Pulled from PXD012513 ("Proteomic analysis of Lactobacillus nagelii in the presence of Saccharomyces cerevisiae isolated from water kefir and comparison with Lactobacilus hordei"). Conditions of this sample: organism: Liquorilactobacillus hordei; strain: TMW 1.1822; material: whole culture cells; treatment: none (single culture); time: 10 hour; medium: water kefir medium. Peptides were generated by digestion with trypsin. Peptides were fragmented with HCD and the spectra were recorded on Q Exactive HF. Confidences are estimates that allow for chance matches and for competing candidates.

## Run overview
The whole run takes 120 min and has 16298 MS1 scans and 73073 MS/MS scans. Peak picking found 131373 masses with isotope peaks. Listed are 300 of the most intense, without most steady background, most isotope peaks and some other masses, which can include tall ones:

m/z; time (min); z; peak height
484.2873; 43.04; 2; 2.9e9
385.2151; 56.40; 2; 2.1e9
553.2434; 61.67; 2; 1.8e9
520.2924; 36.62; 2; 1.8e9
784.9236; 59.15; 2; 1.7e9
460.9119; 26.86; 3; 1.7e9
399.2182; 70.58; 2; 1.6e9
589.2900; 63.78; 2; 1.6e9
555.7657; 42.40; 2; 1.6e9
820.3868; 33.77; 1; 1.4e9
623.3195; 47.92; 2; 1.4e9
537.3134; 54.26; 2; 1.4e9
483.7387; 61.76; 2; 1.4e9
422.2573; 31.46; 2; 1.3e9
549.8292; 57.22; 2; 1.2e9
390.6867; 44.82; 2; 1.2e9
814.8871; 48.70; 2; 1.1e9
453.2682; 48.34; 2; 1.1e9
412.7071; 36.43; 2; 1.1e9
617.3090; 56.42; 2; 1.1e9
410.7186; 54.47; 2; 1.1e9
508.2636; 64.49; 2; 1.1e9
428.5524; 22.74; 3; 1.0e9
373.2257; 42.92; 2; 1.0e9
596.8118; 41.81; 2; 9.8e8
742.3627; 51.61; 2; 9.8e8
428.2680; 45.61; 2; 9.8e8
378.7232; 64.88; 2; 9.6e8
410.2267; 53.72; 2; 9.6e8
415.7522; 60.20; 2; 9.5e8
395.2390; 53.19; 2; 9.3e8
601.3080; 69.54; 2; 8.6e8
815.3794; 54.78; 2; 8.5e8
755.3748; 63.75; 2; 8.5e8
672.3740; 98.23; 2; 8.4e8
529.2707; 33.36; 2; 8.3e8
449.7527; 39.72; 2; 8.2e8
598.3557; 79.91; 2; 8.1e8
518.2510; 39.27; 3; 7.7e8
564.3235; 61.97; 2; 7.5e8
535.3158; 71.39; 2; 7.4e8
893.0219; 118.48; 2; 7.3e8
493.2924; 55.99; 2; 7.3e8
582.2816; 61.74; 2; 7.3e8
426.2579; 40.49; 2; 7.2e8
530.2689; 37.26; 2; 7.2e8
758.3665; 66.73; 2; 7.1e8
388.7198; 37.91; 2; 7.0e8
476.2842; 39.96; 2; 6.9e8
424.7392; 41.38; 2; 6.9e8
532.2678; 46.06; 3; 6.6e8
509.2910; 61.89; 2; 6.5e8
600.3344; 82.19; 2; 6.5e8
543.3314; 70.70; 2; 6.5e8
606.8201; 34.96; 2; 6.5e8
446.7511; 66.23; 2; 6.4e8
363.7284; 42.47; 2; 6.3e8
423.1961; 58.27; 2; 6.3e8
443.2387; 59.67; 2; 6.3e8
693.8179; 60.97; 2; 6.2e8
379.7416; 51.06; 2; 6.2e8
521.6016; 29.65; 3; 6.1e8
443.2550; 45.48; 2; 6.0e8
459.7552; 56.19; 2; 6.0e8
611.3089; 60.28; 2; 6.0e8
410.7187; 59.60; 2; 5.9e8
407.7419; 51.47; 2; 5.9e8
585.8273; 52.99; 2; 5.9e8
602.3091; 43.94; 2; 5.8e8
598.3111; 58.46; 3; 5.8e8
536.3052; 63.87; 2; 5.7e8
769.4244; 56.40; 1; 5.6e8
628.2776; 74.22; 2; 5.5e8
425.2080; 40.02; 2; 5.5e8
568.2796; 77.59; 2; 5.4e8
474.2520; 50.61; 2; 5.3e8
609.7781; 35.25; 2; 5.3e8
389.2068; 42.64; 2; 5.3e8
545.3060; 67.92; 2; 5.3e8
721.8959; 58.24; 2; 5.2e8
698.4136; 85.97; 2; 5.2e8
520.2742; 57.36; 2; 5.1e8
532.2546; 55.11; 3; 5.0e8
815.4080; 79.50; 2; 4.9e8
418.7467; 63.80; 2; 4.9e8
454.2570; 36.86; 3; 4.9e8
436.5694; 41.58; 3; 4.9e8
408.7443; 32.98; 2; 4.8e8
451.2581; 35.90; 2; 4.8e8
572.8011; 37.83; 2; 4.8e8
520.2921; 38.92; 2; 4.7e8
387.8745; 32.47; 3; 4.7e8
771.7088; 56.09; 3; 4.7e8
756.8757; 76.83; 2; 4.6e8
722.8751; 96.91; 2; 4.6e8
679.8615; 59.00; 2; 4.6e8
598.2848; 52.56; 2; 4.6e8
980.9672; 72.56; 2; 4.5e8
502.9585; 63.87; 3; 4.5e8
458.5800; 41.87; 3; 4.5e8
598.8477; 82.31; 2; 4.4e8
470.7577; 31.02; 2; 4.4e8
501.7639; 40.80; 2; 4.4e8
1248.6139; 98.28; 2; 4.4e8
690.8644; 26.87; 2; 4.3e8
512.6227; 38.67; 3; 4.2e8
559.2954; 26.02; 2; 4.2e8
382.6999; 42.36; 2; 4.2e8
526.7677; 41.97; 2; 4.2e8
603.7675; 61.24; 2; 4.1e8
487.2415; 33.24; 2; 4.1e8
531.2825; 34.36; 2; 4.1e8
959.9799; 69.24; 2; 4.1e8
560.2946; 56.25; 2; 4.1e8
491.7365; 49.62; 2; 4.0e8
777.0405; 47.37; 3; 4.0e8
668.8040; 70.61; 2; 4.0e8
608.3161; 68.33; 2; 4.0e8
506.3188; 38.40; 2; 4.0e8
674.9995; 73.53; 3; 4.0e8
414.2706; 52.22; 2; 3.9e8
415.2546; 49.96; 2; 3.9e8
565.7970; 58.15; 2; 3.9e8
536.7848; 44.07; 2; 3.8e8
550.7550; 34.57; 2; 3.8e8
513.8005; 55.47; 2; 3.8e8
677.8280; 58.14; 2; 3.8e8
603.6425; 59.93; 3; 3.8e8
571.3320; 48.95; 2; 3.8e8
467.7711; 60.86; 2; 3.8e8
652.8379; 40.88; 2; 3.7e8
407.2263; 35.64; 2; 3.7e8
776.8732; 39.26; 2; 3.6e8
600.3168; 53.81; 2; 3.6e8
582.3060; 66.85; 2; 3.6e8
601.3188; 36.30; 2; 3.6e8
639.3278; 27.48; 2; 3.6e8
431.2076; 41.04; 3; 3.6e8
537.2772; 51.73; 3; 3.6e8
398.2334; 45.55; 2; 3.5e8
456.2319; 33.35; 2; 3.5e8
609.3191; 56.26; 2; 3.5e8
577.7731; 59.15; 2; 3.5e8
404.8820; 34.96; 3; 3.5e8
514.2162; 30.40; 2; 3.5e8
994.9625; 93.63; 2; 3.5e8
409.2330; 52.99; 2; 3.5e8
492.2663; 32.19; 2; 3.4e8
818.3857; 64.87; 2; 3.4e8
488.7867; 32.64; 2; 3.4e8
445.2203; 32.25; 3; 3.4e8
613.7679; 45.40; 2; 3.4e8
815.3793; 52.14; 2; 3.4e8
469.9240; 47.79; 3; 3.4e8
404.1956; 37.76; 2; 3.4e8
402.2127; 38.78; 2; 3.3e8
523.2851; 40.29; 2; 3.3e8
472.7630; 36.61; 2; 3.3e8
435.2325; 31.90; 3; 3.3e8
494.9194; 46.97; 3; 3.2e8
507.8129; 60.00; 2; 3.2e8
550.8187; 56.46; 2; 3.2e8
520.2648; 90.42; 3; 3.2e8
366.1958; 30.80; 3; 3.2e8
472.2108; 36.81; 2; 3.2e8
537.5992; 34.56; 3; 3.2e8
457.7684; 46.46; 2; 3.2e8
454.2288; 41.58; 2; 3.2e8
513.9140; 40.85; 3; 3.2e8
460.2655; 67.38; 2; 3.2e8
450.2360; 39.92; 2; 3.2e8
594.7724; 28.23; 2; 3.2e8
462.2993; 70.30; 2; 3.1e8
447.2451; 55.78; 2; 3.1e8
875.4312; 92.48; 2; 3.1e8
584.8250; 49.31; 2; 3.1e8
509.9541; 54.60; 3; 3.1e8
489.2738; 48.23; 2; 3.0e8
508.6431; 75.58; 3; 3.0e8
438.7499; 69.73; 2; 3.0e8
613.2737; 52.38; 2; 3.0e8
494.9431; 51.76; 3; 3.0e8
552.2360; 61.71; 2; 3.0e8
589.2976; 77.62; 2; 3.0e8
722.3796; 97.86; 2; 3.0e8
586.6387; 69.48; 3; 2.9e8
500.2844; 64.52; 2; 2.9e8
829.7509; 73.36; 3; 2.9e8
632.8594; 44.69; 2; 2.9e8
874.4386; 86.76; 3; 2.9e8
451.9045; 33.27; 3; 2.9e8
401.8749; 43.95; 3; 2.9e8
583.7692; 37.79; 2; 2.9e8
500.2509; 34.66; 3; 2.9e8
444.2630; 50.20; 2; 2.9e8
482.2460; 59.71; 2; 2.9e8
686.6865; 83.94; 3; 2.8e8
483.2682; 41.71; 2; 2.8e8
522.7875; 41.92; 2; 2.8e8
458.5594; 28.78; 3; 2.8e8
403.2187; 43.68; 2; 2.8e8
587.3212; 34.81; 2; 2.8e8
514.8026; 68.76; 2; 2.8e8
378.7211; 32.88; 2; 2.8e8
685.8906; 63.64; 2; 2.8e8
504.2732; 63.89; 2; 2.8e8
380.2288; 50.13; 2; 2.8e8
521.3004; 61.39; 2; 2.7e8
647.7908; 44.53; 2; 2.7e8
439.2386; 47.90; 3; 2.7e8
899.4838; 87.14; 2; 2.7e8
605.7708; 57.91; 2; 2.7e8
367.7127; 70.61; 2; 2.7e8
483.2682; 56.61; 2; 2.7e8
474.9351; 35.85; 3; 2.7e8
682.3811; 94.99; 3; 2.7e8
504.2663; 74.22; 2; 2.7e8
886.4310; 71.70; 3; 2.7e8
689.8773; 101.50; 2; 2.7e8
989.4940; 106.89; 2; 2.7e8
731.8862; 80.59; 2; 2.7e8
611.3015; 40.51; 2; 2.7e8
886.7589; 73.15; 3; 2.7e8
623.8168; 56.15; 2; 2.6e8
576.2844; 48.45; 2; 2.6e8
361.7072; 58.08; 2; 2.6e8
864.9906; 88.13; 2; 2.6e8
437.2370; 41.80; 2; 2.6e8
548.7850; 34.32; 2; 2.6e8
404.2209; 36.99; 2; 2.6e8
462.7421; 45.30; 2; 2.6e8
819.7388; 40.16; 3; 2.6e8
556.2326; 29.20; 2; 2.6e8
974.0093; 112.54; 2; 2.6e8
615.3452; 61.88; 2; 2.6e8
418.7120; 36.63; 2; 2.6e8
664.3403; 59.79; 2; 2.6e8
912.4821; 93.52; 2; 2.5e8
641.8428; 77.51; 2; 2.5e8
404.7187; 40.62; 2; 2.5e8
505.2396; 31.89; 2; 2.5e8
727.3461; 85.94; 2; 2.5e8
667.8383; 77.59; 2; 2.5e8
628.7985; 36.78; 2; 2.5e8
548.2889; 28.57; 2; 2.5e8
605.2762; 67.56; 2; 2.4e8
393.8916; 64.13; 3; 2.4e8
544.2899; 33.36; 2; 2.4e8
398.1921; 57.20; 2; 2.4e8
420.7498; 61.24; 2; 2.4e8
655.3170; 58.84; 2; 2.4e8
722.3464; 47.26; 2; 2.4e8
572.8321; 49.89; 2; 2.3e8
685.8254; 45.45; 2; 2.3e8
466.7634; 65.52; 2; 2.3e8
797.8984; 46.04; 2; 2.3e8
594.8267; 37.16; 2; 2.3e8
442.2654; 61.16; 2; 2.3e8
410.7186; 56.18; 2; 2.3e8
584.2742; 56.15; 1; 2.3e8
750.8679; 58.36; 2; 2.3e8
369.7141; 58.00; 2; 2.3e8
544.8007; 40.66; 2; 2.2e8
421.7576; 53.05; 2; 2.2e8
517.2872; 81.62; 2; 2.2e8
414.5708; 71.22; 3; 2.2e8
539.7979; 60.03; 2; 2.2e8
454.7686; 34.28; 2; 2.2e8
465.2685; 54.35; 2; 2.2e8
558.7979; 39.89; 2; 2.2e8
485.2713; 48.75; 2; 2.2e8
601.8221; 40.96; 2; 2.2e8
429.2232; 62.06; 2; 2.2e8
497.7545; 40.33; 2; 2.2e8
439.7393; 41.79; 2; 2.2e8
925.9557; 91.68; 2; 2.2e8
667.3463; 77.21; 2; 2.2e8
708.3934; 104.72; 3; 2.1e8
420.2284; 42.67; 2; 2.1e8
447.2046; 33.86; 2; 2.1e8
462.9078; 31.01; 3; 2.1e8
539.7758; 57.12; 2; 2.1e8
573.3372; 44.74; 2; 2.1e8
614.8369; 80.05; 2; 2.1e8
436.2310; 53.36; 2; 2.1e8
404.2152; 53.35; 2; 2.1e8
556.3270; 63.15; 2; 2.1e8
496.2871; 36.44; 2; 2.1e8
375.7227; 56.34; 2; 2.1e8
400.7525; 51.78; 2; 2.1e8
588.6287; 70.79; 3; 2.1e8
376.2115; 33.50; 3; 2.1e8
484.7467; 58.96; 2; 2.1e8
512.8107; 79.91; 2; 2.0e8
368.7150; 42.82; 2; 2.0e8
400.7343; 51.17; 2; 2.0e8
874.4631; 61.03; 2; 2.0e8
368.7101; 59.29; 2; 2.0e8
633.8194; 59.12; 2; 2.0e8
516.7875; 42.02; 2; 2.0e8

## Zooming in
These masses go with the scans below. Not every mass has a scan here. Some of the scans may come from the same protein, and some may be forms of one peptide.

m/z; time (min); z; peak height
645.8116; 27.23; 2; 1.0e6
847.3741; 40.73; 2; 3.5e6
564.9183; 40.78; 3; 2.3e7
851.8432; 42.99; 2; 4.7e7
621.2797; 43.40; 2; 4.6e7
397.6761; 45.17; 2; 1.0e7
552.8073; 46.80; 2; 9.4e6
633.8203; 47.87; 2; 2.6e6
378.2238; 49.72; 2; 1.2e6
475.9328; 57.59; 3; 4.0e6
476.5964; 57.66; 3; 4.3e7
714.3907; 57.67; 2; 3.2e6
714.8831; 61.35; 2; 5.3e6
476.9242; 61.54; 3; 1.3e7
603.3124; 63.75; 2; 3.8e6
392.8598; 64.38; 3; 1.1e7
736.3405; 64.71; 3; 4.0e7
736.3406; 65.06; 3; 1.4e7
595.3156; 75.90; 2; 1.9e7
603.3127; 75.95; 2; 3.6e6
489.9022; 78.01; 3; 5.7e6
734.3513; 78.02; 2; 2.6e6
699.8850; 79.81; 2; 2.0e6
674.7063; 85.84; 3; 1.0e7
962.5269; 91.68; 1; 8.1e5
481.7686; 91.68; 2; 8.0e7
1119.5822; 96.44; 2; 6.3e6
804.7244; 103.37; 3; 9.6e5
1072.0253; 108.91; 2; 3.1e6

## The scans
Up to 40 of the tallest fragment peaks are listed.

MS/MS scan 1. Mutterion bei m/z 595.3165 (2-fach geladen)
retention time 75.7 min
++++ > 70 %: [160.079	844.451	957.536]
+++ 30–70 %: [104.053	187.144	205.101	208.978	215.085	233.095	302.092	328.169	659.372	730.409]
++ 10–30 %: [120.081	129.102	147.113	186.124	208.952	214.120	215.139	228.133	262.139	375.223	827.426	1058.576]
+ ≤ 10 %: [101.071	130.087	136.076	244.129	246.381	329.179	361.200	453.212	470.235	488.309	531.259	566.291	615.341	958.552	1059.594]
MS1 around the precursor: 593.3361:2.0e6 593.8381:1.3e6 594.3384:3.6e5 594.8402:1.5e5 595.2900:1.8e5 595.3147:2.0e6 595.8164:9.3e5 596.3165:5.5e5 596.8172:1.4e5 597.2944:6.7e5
Assigned peaks: 104.053 [imm(M)], 129.102 [y1-H2O], 130.087 [y1-NH3], 147.113 [y1], 187.144 [internal TL-CO], 205.101 [a2], 215.085 [b2-H2O], 215.139 [internal TL], 228.133 [internal LN], 233.095 [b2], 244.129 [y2-H2O], 262.139 [y2], 328.169 [b3-H2O], 329.179 [internal TLN], 375.223 [y3], 488.309 [y4], 531.259 [b5], 659.372 [y6], 730.409 [y7], 827.426 [y8-NH3], 844.451 [y8], 957.536 [y9], 1058.576 [y10]
Possible identities:
1. MTLNAGNILDK - almost certain, 99%
Protein: Serine--tRNA ligase (serS, A0A3Q8CB08, Liquorilactobacillus hordei)

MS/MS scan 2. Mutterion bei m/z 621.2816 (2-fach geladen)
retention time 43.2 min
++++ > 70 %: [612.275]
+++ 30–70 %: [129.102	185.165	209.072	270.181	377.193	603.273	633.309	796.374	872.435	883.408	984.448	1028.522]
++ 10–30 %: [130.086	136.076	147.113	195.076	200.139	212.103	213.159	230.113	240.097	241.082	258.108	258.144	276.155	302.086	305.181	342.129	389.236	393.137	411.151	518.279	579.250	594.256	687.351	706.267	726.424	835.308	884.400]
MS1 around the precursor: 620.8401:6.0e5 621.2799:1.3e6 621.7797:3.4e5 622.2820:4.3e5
Assigned peaks: 129.102 [y1-H2O], 130.086 [y1-NH3], 136.076 [imm(Y)], 147.113 [y1], 230.113 [a2], 240.097 [b2-H2O], 241.082 [b2-NH3], 258.108 [b2], 258.144 [y2-H2O], 276.155 [y2], 342.129 [b3-NH3], 389.236 [y3], 518.279 [y4], 612.275 [precursor-H2O++], 633.309 [y5], 706.267 [b6-H2O], 796.374 [y6], 835.308 [b7-H2O], 883.408 [y7], 984.448 [y8]
Possible identities:
1. QETSYDELEK - almost certain, 99%
Protein: Serine--tRNA ligase (serS, A0A3Q8CB08, Liquorilactobacillus hordei)
Probably co-isolated: VIGVGGAGGNAVNR (2+, m/z 620.84): 213.159 [b2], 270.181 [b3], 687.351 [y7], 872.435 [y10], 1028.522 [y12]

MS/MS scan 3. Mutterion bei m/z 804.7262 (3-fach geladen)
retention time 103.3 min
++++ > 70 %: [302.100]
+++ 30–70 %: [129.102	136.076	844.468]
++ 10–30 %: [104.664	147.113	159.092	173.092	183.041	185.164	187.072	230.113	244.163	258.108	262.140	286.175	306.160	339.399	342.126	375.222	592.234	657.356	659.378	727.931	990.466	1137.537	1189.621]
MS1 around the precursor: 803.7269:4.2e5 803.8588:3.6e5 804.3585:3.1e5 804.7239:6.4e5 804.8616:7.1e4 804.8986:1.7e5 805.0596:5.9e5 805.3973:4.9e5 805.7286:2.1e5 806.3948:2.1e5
Against scan 1, this peptide measures about 1222.54 Da heavier. The peaks in common include that scan's y1, y2, y3, y6 and y8.
Assigned peaks: 129.102 [y1-H2O], 136.076 [imm(Y)], 147.113 [y1], 230.113 [a2], 258.108 [b2], 262.140 [y2], 342.126 [b3-NH3], 375.222 [y3], 592.234 [b5-NH3], 659.378 [y6], 844.468 [y8], 1189.621 [y11]
Possible identities:
1. QETSYDELEKMTLNAGNILDK - highly likely, 90%
Protein: Serine--tRNA ligase (serS, A0A3Q8CB08, Liquorilactobacillus hordei)

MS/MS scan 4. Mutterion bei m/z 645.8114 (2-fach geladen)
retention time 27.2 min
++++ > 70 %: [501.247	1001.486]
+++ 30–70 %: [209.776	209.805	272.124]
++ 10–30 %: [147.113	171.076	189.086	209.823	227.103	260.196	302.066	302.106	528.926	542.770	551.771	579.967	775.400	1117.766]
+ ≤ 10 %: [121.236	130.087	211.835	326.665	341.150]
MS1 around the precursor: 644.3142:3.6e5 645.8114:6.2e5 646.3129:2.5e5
Assigned peaks: 130.087 [y1-NH3], 147.113 [y1], 171.076 [b2-H2O], 189.086 [b2], 227.103 [internal PE], 260.196 [y2], 272.124 [b3-H2O], 501.247 [y9++], 542.770 [y10-H2O++], 551.771 [y10++], 775.400 [y7], 1001.486 [y9]
Possible identities:
1. STTPENGSQEIK - highly likely, 90%
Protein: Replication-associated recombination protein A (BSQ49_04615, A0A3S6QNK7, Liquorilactobacillus hordei)

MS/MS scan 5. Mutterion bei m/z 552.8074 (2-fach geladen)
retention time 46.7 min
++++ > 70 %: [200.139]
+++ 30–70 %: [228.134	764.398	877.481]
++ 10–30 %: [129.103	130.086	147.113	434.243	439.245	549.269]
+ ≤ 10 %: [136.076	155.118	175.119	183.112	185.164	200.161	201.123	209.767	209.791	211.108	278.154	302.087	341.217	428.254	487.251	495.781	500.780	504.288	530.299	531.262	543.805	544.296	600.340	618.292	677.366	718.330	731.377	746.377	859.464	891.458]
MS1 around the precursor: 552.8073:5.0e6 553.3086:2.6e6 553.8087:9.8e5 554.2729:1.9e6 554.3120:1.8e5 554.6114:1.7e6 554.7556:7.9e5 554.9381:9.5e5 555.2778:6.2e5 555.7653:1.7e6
Assigned peaks: 129.103 [y1-H2O], 130.086 [y1-NH3], 147.113 [y1], 183.112 [internal LS-H2O], 200.139 [a2], 201.123 [internal LS], 211.108 [b2-NH3], 228.134 [b2], 278.154 [y2], 341.217 [b3], 428.254 [b4], 434.243 [y4], 439.245 [y8++], 495.781 [y9++], 543.805 [precursor-H2O++], 544.296 [precursor-NH3++], 549.269 [y5], 677.366 [y6], 746.377 [y7-H2O], 764.398 [y7], 859.464 [y8-H2O], 877.481 [y8]
Possible identities:
1. NILSKN[Deamidated]GVMK - almost certain, 99%
Protein: Small ribosomal subunit protein bS16 (rpsP, A0A3S6QPU0, Liquorilactobacillus hordei)

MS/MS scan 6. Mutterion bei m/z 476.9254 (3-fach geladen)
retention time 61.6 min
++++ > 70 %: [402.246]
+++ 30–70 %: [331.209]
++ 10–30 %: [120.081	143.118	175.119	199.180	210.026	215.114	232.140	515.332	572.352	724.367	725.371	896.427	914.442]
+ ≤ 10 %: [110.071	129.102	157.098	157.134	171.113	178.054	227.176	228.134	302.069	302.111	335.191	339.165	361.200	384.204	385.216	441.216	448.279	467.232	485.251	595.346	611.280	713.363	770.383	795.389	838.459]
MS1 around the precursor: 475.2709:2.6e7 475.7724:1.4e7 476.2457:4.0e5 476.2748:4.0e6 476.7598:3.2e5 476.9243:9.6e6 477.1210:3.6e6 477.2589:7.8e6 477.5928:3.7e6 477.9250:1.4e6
Assigned peaks: 110.071 [imm(H)], 120.081 [imm(F)], 129.102 [internal VG-CO], 143.118 [internal GL-CO], 157.098 [internal VG], 171.113 [internal GL], 175.119 [y1], 215.114 [y2-NH3], 228.134 [internal AVG], 232.140 [y2], 331.209 [y3], 384.204 [b3], 385.216 [y4-NH3], 402.246 [y4], 485.251 [b4], 515.332 [y5], 572.352 [y6], 713.363 [b6], 770.383 [b7], 896.427 [b9-H2O], 914.442 [b9]
Possible identities:
1. FVHTLN[Deamidated]GSGLAVGR - almost certain, 98%
Protein: Serine--tRNA ligase (serS, A0A3Q8CB08, Liquorilactobacillus hordei)

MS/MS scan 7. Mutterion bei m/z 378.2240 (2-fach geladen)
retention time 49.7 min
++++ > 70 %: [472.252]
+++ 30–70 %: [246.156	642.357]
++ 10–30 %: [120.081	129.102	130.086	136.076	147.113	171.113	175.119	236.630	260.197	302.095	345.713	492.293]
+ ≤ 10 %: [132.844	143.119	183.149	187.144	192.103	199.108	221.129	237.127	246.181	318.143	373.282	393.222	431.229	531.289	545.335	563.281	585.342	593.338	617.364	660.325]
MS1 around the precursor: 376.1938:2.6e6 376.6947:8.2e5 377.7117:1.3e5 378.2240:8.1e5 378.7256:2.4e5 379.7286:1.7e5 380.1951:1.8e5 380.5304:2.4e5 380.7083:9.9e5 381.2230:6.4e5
Assigned peaks: 129.102 [y1-H2O], 130.086 [y1-NH3], 143.119 [a2], 147.113 [y1], 171.113 [b2], 236.630 [y4++], 472.252 [y4], 642.357 [y6]
Possible identities:
1. LGLNPNK - less likely, 35%
2. IGLPEAR - less likely, 25%
3. anything else - about even, 40%

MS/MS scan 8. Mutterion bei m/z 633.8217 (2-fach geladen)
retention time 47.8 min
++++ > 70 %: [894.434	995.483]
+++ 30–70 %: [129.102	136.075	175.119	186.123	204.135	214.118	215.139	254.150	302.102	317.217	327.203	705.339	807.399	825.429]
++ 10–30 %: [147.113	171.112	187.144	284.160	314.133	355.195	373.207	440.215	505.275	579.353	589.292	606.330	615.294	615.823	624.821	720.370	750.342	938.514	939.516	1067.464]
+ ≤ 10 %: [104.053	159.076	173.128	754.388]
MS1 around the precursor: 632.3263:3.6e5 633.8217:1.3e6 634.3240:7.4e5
Assigned peaks: 104.053 [imm(M)], 129.102 [y1-H2O], 147.113 [y1], 159.076 [b2], 171.112 [internal IG], 186.123 [y2-H2O], 187.144 [internal LT-CO], 204.135 [y2], 215.139 [internal LT], 254.150 [b3-H2O], 317.217 [y3], 355.195 [b4-H2O], 373.207 [b4], 505.275 [y5], 606.330 [y6], 624.821 [precursor-H2O++], 720.370 [y7], 807.399 [y8], 894.434 [y9], 995.483 [y10]
Possible identities:
1. ASLTSSNTGMIGK - almost certain, 99%
Protein: Class A sortase (BSQ49_07220, A0A3Q8CXQ7, Liquorilactobacillus hordei)

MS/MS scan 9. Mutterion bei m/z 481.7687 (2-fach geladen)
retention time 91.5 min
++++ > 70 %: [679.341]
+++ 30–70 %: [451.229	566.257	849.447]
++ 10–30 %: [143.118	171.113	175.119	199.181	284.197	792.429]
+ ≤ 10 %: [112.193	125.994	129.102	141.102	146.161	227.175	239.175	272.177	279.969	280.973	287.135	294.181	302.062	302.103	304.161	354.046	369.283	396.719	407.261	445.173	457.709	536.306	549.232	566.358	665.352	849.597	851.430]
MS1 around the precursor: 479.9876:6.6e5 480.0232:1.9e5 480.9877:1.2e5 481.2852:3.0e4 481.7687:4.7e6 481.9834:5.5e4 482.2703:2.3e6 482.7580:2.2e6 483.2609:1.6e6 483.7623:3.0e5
Assigned peaks: 143.118 [a2], 171.113 [b2], 175.119 [y1], 199.181 [internal IL-CO], 227.175 [internal IL], 284.197 [b3], 287.135 [y2-NH3], 304.161 [y2], 396.719 [y6++], 451.229 [y3], 549.232 [y4-NH3], 566.257 [y4], 679.341 [y5], 792.429 [y6], 849.447 [y7]
Possible identities:
1. LGILDFER - almost certain, 99%
Protein: Serine--tRNA ligase (serS, A0A3Q8CB08, Liquorilactobacillus hordei)

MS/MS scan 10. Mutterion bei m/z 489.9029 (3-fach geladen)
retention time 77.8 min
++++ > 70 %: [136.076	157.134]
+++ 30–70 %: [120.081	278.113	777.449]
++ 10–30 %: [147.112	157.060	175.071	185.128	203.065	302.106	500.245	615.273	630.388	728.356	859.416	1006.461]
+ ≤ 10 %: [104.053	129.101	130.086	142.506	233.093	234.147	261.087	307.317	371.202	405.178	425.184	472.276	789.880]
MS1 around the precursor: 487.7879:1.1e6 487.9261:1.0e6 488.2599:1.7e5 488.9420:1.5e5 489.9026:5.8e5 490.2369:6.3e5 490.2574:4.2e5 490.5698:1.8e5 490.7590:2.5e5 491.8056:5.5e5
Assigned peaks: 104.053 [imm(M)], 120.081 [imm(F)], 129.101 [y1-H2O], 130.086 [y1-NH3], 136.076 [imm(Y)], 147.112 [y1], 157.134 [a2], 185.128 [b2], 234.147 [y2], 278.113 [internal YN], 371.202 [y3], 425.184 [internal YNF], 500.245 [y4], 615.273 [y5], 728.356 [y6], 1006.461 [y8]
Possible identities:
1. AIYNFMLDEHSK - almost certain, 99%
Protein: Serine--tRNA ligase (serS, A0A3Q8CB08, Liquorilactobacillus hordei)

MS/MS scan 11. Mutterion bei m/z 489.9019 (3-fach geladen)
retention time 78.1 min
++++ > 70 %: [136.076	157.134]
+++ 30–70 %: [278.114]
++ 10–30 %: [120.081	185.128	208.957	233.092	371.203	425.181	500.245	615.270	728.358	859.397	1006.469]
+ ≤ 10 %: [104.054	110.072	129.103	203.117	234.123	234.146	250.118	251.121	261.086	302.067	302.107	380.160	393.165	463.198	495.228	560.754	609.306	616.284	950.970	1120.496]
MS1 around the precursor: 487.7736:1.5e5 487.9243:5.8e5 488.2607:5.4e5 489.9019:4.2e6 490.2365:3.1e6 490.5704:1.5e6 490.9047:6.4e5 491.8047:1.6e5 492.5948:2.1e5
The same precursor as scan 10 and at about the same time. Shared peaks include that scan's b2, y2, y3, y4, y5, y6 and y8.
Assigned peaks: 104.054 [imm(M)], 110.072 [imm(H)], 120.081 [imm(F)], 129.103 [y1-H2O], 136.076 [imm(Y)], 157.134 [a2], 185.128 [b2], 234.146 [y2], 250.118 [internal YN-CO], 278.114 [internal YN], 371.203 [y3], 425.181 [internal YNF], 495.228 [y8-NH3++], 500.245 [y4], 560.754 [y9++], 609.306 [b5], 615.270 [y5], 728.358 [y6], 859.397 [y7], 1006.469 [y8], 1120.496 [y9]
Possible identities:
1. AIYNFMLDEHSK - almost certain, 99%
Protein: Serine--tRNA ligase (serS, A0A3Q8CB08, Liquorilactobacillus hordei)

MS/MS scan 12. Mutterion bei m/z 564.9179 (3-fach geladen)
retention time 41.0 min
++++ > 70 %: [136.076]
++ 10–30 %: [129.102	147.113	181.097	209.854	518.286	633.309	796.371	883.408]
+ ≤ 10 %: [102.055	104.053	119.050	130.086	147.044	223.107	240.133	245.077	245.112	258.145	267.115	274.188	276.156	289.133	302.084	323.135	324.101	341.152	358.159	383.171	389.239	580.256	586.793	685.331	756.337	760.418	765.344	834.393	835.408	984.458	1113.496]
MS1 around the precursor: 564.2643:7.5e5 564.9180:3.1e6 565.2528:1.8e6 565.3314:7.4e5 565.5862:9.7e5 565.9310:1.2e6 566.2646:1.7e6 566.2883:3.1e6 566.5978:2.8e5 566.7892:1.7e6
Relative to scan 2, the neutral mass is about 451.18 Da heavier. The peaks in common include scan 2's y1, y2, y3, y4, y5, y6, y7 and y8.
Assigned peaks: 102.055 [imm(E)], 129.102 [y1-H2O], 130.086 [y1-NH3], 136.076 [imm(Y)], 147.113 [y1], 245.077 [internal DE], 258.145 [y2-H2O], 276.156 [y2], 289.133 [internal C[Carbamidomethyl]K], 324.101 [b2], 358.159 [internal DEL], 389.239 [y3], 518.286 [y4], 580.256 [b4], 633.309 [y5], 685.331 [y11++], 756.337 [y12-H2O++], 765.344 [y12++], 796.371 [y6], 883.408 [y7], 984.458 [y8], 1113.496 [y9]
Possible identities:
1. YC[Carbamidomethyl]KQETSYDELEK - almost certain, 99%
Protein: Serine--tRNA ligase (serS, A0A3Q8CB08, Liquorilactobacillus hordei)

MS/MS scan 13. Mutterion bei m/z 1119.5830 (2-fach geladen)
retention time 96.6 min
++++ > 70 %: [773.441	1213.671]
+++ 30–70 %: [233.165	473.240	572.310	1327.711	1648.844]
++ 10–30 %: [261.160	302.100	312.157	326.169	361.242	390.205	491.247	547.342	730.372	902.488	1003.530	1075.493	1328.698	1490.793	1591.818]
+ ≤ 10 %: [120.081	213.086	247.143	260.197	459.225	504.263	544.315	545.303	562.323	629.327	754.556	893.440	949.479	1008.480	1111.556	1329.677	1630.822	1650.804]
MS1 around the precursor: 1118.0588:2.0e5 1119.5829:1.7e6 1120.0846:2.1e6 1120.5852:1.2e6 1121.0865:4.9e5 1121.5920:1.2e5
Assigned peaks: 120.081 [imm(F)], 233.165 [a2], 260.197 [y2], 261.160 [b2], 361.242 [y3], 390.205 [b3], 473.240 [b4-H2O], 491.247 [b4], 547.342 [y5], 572.310 [b5-H2O], 629.327 [b6-H2O], 730.372 [b7-H2O], 773.441 [y7], 893.440 [b8-H2O], 902.488 [y8], 1003.530 [y9], 1008.480 [b9-NH3], 1213.671 [y11], 1327.711 [y12], 1490.793 [y13], 1591.818 [y14], 1630.822 [y15-H2O], 1648.844 [y15]
Possible identities:
1. FIETVGTYNPLTEPESVTLK - almost certain, 99%
Protein: Small ribosomal subunit protein bS16 (rpsP, A0A3S6QPU0, Liquorilactobacillus hordei)

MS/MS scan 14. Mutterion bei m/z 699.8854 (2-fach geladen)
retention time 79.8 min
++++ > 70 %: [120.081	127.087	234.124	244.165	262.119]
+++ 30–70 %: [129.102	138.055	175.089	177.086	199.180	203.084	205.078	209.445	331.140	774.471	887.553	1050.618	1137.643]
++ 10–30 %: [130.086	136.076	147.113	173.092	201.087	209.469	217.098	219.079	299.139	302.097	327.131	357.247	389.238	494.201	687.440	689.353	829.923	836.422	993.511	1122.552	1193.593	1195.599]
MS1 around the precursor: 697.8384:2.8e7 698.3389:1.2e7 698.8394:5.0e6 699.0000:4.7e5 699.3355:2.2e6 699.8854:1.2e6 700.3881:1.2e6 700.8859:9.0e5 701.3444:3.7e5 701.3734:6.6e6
Assigned peaks: no ion series assigned
Possible identities: not identified

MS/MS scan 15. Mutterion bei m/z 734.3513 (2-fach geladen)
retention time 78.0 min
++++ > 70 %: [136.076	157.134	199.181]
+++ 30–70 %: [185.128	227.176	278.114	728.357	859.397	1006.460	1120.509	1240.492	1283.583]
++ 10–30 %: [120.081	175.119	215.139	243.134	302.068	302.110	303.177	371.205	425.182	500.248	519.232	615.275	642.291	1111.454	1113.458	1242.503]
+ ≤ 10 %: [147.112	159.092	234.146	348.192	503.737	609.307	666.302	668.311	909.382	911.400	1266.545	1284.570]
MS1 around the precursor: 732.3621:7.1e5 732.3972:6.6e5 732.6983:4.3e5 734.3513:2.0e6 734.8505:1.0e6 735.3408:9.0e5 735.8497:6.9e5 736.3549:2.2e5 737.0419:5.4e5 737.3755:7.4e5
The same neutral mass as scan 10, at another charge and at about the same time. Recurring here: scan 10's b2, y1, y2, y3, y4, y5, y6 and y8.
Assigned peaks: 120.081 [imm(F)], 136.076 [imm(Y)], 147.112 [y1], 157.134 [a2], 185.128 [b2], 234.146 [y2], 278.114 [internal YN], 348.192 [b3], 371.205 [y3], 425.182 [internal YNF], 500.248 [y4], 503.737 [y8++], 609.307 [b5], 615.275 [y5], 642.291 [y10++], 728.357 [y6], 859.397 [y7], 1006.460 [y8], 1120.509 [y9], 1266.545 [y10-NH3], 1283.583 [y10]
Possible identities:
1. AIYNFMLDEHSK - almost certain, 99%
Protein: Serine--tRNA ligase (serS, A0A3Q8CB08, Liquorilactobacillus hordei)

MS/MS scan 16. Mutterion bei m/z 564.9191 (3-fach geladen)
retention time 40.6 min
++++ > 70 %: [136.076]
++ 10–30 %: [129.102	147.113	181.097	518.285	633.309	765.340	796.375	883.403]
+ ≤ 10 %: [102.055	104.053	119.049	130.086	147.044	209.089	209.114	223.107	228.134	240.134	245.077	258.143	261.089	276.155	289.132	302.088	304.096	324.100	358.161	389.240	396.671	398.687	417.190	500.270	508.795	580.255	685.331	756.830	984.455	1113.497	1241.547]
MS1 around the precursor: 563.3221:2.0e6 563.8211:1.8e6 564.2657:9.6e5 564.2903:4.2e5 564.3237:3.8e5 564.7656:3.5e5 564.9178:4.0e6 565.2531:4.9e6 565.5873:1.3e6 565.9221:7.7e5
The same precursor as scan 12 and at about the same time. The peaks in common include scan 12's y4, y5, y6, y7, y8, y9, y11++ and y12++.
Assigned peaks: 102.055 [imm(E)], 129.102 [y1-H2O], 130.086 [y1-NH3], 136.076 [imm(Y)], 147.113 [y1], 245.077 [internal DE], 258.143 [y2-H2O], 276.155 [y2], 289.132 [internal C[Carbamidomethyl]K], 324.100 [b2], 358.161 [internal DEL], 389.240 [y3], 396.671 [b6-H2O++], 398.687 [y6++], 417.190 [internal C[Carbamidomethyl]KQ], 500.270 [y4-H2O], 518.285 [y4], 580.255 [b4], 633.309 [y5], 685.331 [y11++], 756.830 [y12-NH3++], 765.340 [y12++], 796.375 [y6], 883.403 [y7], 984.455 [y8], 1113.497 [y9], 1241.547 [y10]
Possible identities:
1. YC[Carbamidomethyl]KQETSYDELEK - almost certain, 99%
Protein: Serine--tRNA ligase (serS, A0A3Q8CB08, Liquorilactobacillus hordei)

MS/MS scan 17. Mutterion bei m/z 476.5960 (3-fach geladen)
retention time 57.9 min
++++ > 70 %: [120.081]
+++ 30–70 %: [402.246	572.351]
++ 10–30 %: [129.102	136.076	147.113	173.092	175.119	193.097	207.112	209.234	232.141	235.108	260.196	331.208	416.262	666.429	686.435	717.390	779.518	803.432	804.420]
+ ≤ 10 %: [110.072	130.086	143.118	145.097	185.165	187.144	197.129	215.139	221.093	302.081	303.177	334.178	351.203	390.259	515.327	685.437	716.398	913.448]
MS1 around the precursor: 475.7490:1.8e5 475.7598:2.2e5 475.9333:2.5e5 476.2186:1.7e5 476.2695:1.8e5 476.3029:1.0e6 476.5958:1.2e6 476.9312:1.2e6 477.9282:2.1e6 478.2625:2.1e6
Against scan 6, the neutral mass is about 0.99 Da lighter. Recurring here: that scan's y1, y2, y3, y4, y5 and y6. Moved by the same mass: that scan's b9 to 913.448.
Assigned peaks: 110.072 [imm(H)], 120.081 [imm(F)], 175.119 [y1], 187.144 [internal TL-CO], 197.129 [internal TL-H2O], 215.139 [internal TL], 232.141 [y2], 331.208 [y3], 402.246 [y4], 515.327 [y5], 572.351 [y6], 716.398 [y8], 913.448 [b9]
Possible identities:
1. FVHTLNGSGLAVGR - almost certain, 99%
Protein: Serine--tRNA ligase (serS, A0A3Q8CB08, Liquorilactobacillus hordei)

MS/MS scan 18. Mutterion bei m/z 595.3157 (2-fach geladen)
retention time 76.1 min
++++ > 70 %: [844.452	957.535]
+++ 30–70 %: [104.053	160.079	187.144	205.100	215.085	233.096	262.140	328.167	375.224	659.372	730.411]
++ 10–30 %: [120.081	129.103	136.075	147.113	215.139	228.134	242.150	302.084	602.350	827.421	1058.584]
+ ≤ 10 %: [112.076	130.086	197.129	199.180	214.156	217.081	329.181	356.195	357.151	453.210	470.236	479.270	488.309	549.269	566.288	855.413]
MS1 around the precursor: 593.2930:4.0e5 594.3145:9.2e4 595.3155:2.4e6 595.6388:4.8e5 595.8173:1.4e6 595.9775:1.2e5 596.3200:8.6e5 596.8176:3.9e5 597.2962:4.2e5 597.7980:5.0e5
The same precursor as scan 1 and at about the same time. The peaks in common include that scan's y2, y3, y4, y6, y7, y8, y9 and y10.
Assigned peaks: 104.053 [imm(M)], 129.103 [y1-H2O], 130.086 [y1-NH3], 147.113 [y1], 187.144 [internal TL-CO], 197.129 [internal TL-H2O], 205.100 [a2], 215.085 [b2-H2O], 215.139 [internal TL], 228.134 [internal LN], 233.096 [b2], 262.140 [y2], 328.167 [b3-H2O], 329.181 [internal TLN], 356.195 [internal LNAG], 357.151 [internal NAGN], 375.224 [y3], 479.270 [y9++], 488.309 [y4], 602.350 [y5], 659.372 [y6], 730.411 [y7], 827.421 [y8-NH3], 844.452 [y8], 957.535 [y9], 1058.584 [y10]
Possible identities:
1. MTLNAGNILDK - almost certain, 99%
Protein: Serine--tRNA ligase (serS, A0A3Q8CB08, Liquorilactobacillus hordei)

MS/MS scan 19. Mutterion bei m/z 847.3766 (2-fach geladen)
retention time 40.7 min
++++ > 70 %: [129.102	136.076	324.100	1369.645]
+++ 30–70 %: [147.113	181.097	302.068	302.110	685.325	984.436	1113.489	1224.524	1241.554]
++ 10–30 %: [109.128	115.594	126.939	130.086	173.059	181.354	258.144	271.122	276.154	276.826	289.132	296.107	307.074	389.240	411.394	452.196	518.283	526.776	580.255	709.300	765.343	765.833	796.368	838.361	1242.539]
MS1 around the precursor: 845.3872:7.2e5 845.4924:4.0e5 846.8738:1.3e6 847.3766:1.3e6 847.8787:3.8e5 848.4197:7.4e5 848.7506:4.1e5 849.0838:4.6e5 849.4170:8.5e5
Assigned peaks: 129.102 [y1-H2O], 130.086 [y1-NH3], 136.076 [imm(Y)], 147.113 [y1], 258.144 [y2-H2O], 276.154 [y2], 289.132 [internal C[Carbamidomethyl]K], 296.107 [a2], 324.100 [b2], 389.240 [y3], 452.196 [b3], 518.283 [y4], 580.255 [b4], 685.325 [y11++], 709.300 [b5], 765.343 [y12++], 796.368 [y6], 838.361 [precursor-NH3++], 1113.489 [y9], 1224.524 [y10-NH3], 1241.554 [y10], 1369.645 [y11]
Possible identities:
1. YC[Carbamidomethyl]KQETSYDELEK as its M+1 isotope - almost certain, 99%
Protein: Serine--tRNA ligase (serS, A0A3Q8CB08, Liquorilactobacillus hordei)

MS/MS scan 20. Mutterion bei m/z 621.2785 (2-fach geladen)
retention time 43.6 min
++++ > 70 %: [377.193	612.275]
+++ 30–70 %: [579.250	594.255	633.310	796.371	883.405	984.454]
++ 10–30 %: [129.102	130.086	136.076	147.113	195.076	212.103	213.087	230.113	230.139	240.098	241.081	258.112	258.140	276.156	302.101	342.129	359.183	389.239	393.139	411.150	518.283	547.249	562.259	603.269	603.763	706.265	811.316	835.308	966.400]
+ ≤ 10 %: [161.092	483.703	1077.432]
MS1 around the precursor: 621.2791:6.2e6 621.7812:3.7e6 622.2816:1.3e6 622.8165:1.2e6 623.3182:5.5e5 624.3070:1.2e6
The same precursor as scan 2 and at about the same time. Shared peaks include scan 2's y1, y2, y3, y4, y5, y6, y7 and y8.
Assigned peaks: 129.102 [y1-H2O], 130.086 [y1-NH3], 136.076 [imm(Y)], 147.113 [y1], 230.113 [a2], 240.098 [b2-H2O], 241.081 [b2-NH3], 258.112 [b2], 276.156 [y2], 342.129 [b3-NH3], 389.239 [y3], 518.283 [y4], 612.275 [precursor-H2O++], 633.310 [y5], 706.265 [b6-H2O], 796.371 [y6], 835.308 [b7-H2O], 883.405 [y7], 966.400 [b8], 984.454 [y8], 1077.432 [b9-H2O]
Possible identities:
1. QETSYDELEK - almost certain, 99%
Protein: Serine--tRNA ligase (serS, A0A3Q8CB08, Liquorilactobacillus hordei)

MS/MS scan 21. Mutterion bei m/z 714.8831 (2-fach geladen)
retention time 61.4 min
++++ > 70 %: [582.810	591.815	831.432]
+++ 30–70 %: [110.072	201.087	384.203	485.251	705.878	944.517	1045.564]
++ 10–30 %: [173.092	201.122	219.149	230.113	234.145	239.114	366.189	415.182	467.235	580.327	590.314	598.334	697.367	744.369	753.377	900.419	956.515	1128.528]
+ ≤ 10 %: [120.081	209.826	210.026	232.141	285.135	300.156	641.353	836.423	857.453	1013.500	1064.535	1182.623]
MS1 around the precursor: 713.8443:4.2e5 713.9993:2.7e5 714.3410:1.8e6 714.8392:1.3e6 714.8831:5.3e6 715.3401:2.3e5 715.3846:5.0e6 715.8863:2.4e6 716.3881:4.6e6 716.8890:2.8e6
Same neutral mass as scan 6, at another charge and at about the same time. Recurring here: scan 6's b3, b4 and y2.
Assigned peaks: 110.072 [imm(H)], 120.081 [imm(F)], 219.149 [a2], 232.141 [y2], 239.114 [internal HT], 366.189 [b3-H2O], 384.203 [b3], 467.235 [b4-H2O], 485.251 [b4], 580.327 [b5-H2O], 582.810 [y12-H2O++], 590.314 [b12-H2O++], 591.815 [y12++], 598.334 [b5], 641.353 [y13++], 705.878 [precursor-H2O++], 831.432 [y9], 944.517 [y10], 1045.564 [y11], 1182.623 [y12]
Possible identities:
1. FVHTLN[Deamidated]GSGLAVGR - more likely than not, 65%
2. anything else - less likely, 35%
Protein: Serine--tRNA ligase (serS, A0A3Q8CB08, Liquorilactobacillus hordei), if the peptide is right

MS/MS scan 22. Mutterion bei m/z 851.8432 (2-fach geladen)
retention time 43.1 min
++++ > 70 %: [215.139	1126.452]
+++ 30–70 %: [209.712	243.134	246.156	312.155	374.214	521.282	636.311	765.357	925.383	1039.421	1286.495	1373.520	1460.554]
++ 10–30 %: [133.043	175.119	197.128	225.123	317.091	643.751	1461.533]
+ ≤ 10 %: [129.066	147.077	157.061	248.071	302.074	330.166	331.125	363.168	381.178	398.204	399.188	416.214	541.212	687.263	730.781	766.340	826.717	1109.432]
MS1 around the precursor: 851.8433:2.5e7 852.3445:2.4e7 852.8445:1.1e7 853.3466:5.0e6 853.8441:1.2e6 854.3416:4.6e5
Assigned peaks: 133.043 [imm(C(cam))], 175.119 [y1], 215.139 [a2], 225.123 [b2-H2O], 243.134 [b2], 246.156 [y2], 248.071 [internal SC[Carbamidomethyl]], 312.155 [b3-H2O], 330.166 [b3], 374.214 [y3], 399.188 [b4-H2O], 521.282 [y4], 636.311 [y5], 643.751 [y10++], 687.263 [y11++], 730.781 [y12++], 765.357 [y6], 925.383 [y7], 1039.421 [y8], 1109.432 [y9-NH3], 1126.452 [y9], 1286.495 [y10], 1373.520 [y11], 1460.554 [y12]
Possible identities:
1. EISSC[Carbamidomethyl]SNC[Carbamidomethyl]EDFQAR - almost certain, 99%
Protein: Serine--tRNA ligase (serS, A0A3Q8CB08, Liquorilactobacillus hordei)

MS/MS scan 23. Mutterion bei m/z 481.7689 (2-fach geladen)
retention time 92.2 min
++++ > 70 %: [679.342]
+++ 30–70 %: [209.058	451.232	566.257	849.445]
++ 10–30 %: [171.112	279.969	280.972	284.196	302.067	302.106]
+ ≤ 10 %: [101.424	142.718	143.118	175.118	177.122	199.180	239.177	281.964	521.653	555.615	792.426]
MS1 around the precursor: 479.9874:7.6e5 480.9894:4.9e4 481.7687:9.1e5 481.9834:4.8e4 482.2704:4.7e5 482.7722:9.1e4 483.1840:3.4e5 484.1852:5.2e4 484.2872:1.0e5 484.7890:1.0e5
Same precursor as scan 9. Shared peaks include that scan's b2, b3, y1, y3, y4, y5, y6 and y7.
Assigned peaks: 143.118 [a2], 171.112 [b2], 175.118 [y1], 284.196 [b3], 451.232 [y3], 566.257 [y4], 679.342 [y5], 792.426 [y6], 849.445 [y7]
Possible identities:
1. LGILDFER - almost certain, 99%
Protein: Serine--tRNA ligase (serS, A0A3Q8CB08, Liquorilactobacillus hordei)

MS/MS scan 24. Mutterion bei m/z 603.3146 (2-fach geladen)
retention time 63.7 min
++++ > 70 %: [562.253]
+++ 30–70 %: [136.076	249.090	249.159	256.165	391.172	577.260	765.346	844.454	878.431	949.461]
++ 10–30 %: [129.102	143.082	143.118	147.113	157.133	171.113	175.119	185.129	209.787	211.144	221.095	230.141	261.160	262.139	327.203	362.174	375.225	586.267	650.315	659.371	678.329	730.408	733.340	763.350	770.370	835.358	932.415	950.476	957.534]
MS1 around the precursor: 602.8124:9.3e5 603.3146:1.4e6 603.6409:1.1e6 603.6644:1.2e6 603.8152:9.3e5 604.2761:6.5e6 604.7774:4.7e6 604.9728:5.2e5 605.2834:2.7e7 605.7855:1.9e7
Compared with scan 1, this peptide measures about 16.00 Da heavier. The peaks in common include that scan's y1, y2, y3, y6, y7, y8 and y9. Moved by the same mass: that scan's b2 to 249.090.
Assigned peaks: 129.102 [y1-H2O], 147.113 [y1], 221.095 [a2], 249.090 [b2], 262.139 [y2], 362.174 [b3], 375.225 [y3], 586.267 [b6-H2O], 659.371 [y6], 730.408 [y7], 844.454 [y8], 957.534 [y9]
Possible identities:
1. M[Oxidation]TLNAGNILDK - almost certain, 99%
Protein: Serine--tRNA ligase (serS, A0A3Q8CB08, Liquorilactobacillus hordei)

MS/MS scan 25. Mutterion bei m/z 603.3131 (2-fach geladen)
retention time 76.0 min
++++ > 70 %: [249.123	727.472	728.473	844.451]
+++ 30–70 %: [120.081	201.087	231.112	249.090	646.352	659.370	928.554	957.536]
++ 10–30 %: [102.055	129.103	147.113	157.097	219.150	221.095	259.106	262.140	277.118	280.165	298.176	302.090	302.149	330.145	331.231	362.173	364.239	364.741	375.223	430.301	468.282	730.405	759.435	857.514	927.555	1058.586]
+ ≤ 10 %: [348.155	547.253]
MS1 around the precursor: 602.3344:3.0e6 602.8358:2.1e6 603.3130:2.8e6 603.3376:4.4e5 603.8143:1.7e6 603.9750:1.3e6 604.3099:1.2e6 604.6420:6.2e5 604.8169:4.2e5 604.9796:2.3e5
The same precursor as scan 24, but 12 min later. Shared peaks include scan 24's b3, y1, y2, y3, y6, y7, y8 and y9.
Assigned peaks: 129.103 [y1-H2O], 147.113 [y1], 221.095 [a2], 249.090 [b2], 262.140 [y2], 298.176 [b3-CH4SO], 362.173 [b3], 375.223 [y3], 547.253 [b5], 659.370 [y6], 730.405 [y7], 844.451 [y8], 957.536 [y9], 1058.586 [y10]
Possible identities:
1. M[Oxidation]TLNAGNILDK - almost certain, 99%
Protein: Serine--tRNA ligase (serS, A0A3Q8CB08, Liquorilactobacillus hordei)
Probably co-isolated: EFAEPTVVALK (2+, m/z 602.33): 277.118 [b2], 331.231 [y3], 348.155 [b3], 430.301 [y4], 727.472 [y7], 927.555 [y9]

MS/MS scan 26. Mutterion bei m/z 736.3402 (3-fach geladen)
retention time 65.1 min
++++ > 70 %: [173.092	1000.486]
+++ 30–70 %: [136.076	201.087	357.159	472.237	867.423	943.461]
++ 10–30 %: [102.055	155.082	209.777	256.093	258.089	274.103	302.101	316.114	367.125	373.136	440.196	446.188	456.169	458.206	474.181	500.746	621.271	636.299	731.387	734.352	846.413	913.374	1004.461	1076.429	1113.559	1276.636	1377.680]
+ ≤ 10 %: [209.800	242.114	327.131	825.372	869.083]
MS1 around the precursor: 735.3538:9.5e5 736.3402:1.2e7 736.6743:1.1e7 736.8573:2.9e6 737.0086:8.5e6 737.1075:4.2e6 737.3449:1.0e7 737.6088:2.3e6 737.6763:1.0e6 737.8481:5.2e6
Assigned peaks: 102.055 [imm(E)], 136.076 [imm(Y)], 327.131 [b3-H2O], 446.188 [a4], 456.169 [b4-H2O], 474.181 [b4], 500.746 [y8++], 867.423 [y14++], 1113.559 [y9]
Possible identities:
1. TDQELQYESLSEEMTYLK - about even, 60%
2. AEDGTPC[Carbamidomethyl]VTYIGPNGAGHYVK as its M+1 isotope - less likely, 20%
3. anything else - less likely, 20%

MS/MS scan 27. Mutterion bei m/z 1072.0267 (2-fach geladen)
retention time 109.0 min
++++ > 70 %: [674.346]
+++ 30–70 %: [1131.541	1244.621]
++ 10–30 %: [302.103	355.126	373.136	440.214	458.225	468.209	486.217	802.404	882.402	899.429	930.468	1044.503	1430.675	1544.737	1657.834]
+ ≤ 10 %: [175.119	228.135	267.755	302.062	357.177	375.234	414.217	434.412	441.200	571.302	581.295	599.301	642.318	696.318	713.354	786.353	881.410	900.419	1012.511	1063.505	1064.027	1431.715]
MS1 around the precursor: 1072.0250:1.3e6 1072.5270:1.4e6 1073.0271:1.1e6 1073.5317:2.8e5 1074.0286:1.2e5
Assigned peaks: 175.119 [y1], 228.135 [internal NI], 355.126 [b3-H2O], 357.177 [internal ENI], 373.136 [b3], 375.234 [y3], 458.225 [a4], 468.209 [b4-H2O], 486.217 [b4], 581.295 [b5-H2O], 599.301 [b5], 674.346 [y6], 696.318 [b6-NH3], 713.354 [b6], 802.404 [y7], 881.410 [b7-H2O], 882.402 [b7-NH3], 899.429 [b7], 930.468 [y9], 1012.511 [b8], 1044.503 [y10], 1063.505 [precursor-NH3++], 1131.541 [y11], 1244.621 [y12], 1544.737 [y14], 1657.834 [y15]
Possible identities:
1. EENILNWLSNGAQPSDTVR - almost certain, 99%
Protein: Small ribosomal subunit protein bS16 (rpsP, A0A3S6QPU0, Liquorilactobacillus hordei)

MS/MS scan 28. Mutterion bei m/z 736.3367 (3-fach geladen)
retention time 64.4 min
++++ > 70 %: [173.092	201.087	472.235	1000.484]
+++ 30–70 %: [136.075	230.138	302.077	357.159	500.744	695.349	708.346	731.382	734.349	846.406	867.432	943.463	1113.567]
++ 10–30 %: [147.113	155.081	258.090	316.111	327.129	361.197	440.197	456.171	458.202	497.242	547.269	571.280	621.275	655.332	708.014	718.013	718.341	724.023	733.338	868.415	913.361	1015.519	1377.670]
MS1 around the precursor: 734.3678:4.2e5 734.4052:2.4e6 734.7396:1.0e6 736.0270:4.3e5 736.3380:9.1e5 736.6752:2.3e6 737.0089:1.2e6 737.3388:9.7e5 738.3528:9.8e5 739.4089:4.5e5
Assigned peaks: 136.075 [imm(Y)], 147.113 [y1], 500.744 [y8++], 867.432 [y14++], 1000.484 [y8], 1113.567 [y9]
Possible identities:
1. TDQELQYESLSEEMTYLK - about even, 60%
2. anything else - about even, 40%

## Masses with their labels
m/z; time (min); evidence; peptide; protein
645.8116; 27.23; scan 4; STTPENGSQEIK; Replication-associated recombination protein A (A0A3S6QNK7)
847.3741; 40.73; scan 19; YC[Carbamidomethyl]KQETSYDELEK as its M+1 isotope; serS
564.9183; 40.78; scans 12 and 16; YC[Carbamidomethyl]KQETSYDELEK; serS
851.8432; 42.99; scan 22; EISSC[Carbamidomethyl]SNC[Carbamidomethyl]EDFQAR; serS
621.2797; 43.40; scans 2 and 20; QETSYDELEK; serS
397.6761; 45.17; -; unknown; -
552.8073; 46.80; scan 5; NILSKN[Deamidated]GVMK; rpsP
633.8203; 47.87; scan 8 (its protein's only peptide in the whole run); ASLTSSNTGMIGK; Class A sortase (A0A3Q8CXQ7) (rests on one peptide)
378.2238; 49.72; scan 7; LGLNPNK (only a guess); -
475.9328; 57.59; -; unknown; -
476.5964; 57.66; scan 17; FVHTLNGSGLAVGR; serS
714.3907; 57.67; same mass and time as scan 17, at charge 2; FVHTLNGSGLAVGR; serS
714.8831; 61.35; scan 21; FVHTLN[Deamidated]GSGLAVGR (uncertain); serS, if the peptide is right
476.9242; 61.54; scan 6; FVHTLN[Deamidated]GSGLAVGR; serS
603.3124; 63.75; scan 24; M[Oxidation]TLNAGNILDK; serS
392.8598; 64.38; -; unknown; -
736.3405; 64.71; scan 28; TDQELQYESLSEEMTYLK (uncertain); -
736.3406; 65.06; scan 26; TDQELQYESLSEEMTYLK (uncertain); -
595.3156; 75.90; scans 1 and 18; MTLNAGNILDK; serS
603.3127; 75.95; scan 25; M[Oxidation]TLNAGNILDK; serS
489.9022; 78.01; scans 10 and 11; AIYNFMLDEHSK; serS
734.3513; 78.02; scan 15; AIYNFMLDEHSK; serS
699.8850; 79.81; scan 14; unknown; -
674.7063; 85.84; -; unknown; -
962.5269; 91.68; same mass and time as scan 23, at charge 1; LGILDFER; serS
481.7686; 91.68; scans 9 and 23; LGILDFER; serS
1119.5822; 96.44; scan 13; FIETVGTYNPLTEPESVTLK; rpsP
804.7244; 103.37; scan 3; QETSYDELEKMTLNAGNILDK; serS
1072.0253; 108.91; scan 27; EENILNWLSNGAQPSDTVR; rpsP

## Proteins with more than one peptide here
- Scans 1, 2, 3, 6, 9, 10, 11, 12, 15, 16, 17, 18, 19, 20, 22, 23, 24 and 25: 8 peptides of Serine--tRNA ligase (serS, A0A3Q8CB08, Liquorilactobacillus hordei). These scans cover residues 147-154, 176-187, 288-311, 348-361 and 376-389 of its 422 residues. Scan 21 may belong here too.
- Scans 5, 13 and 27: 3 peptides of Small ribosomal subunit protein bS16 (rpsP, A0A3S6QPU0, Liquorilactobacillus hordei). These scans cover residues 33-81 of its 90 residues.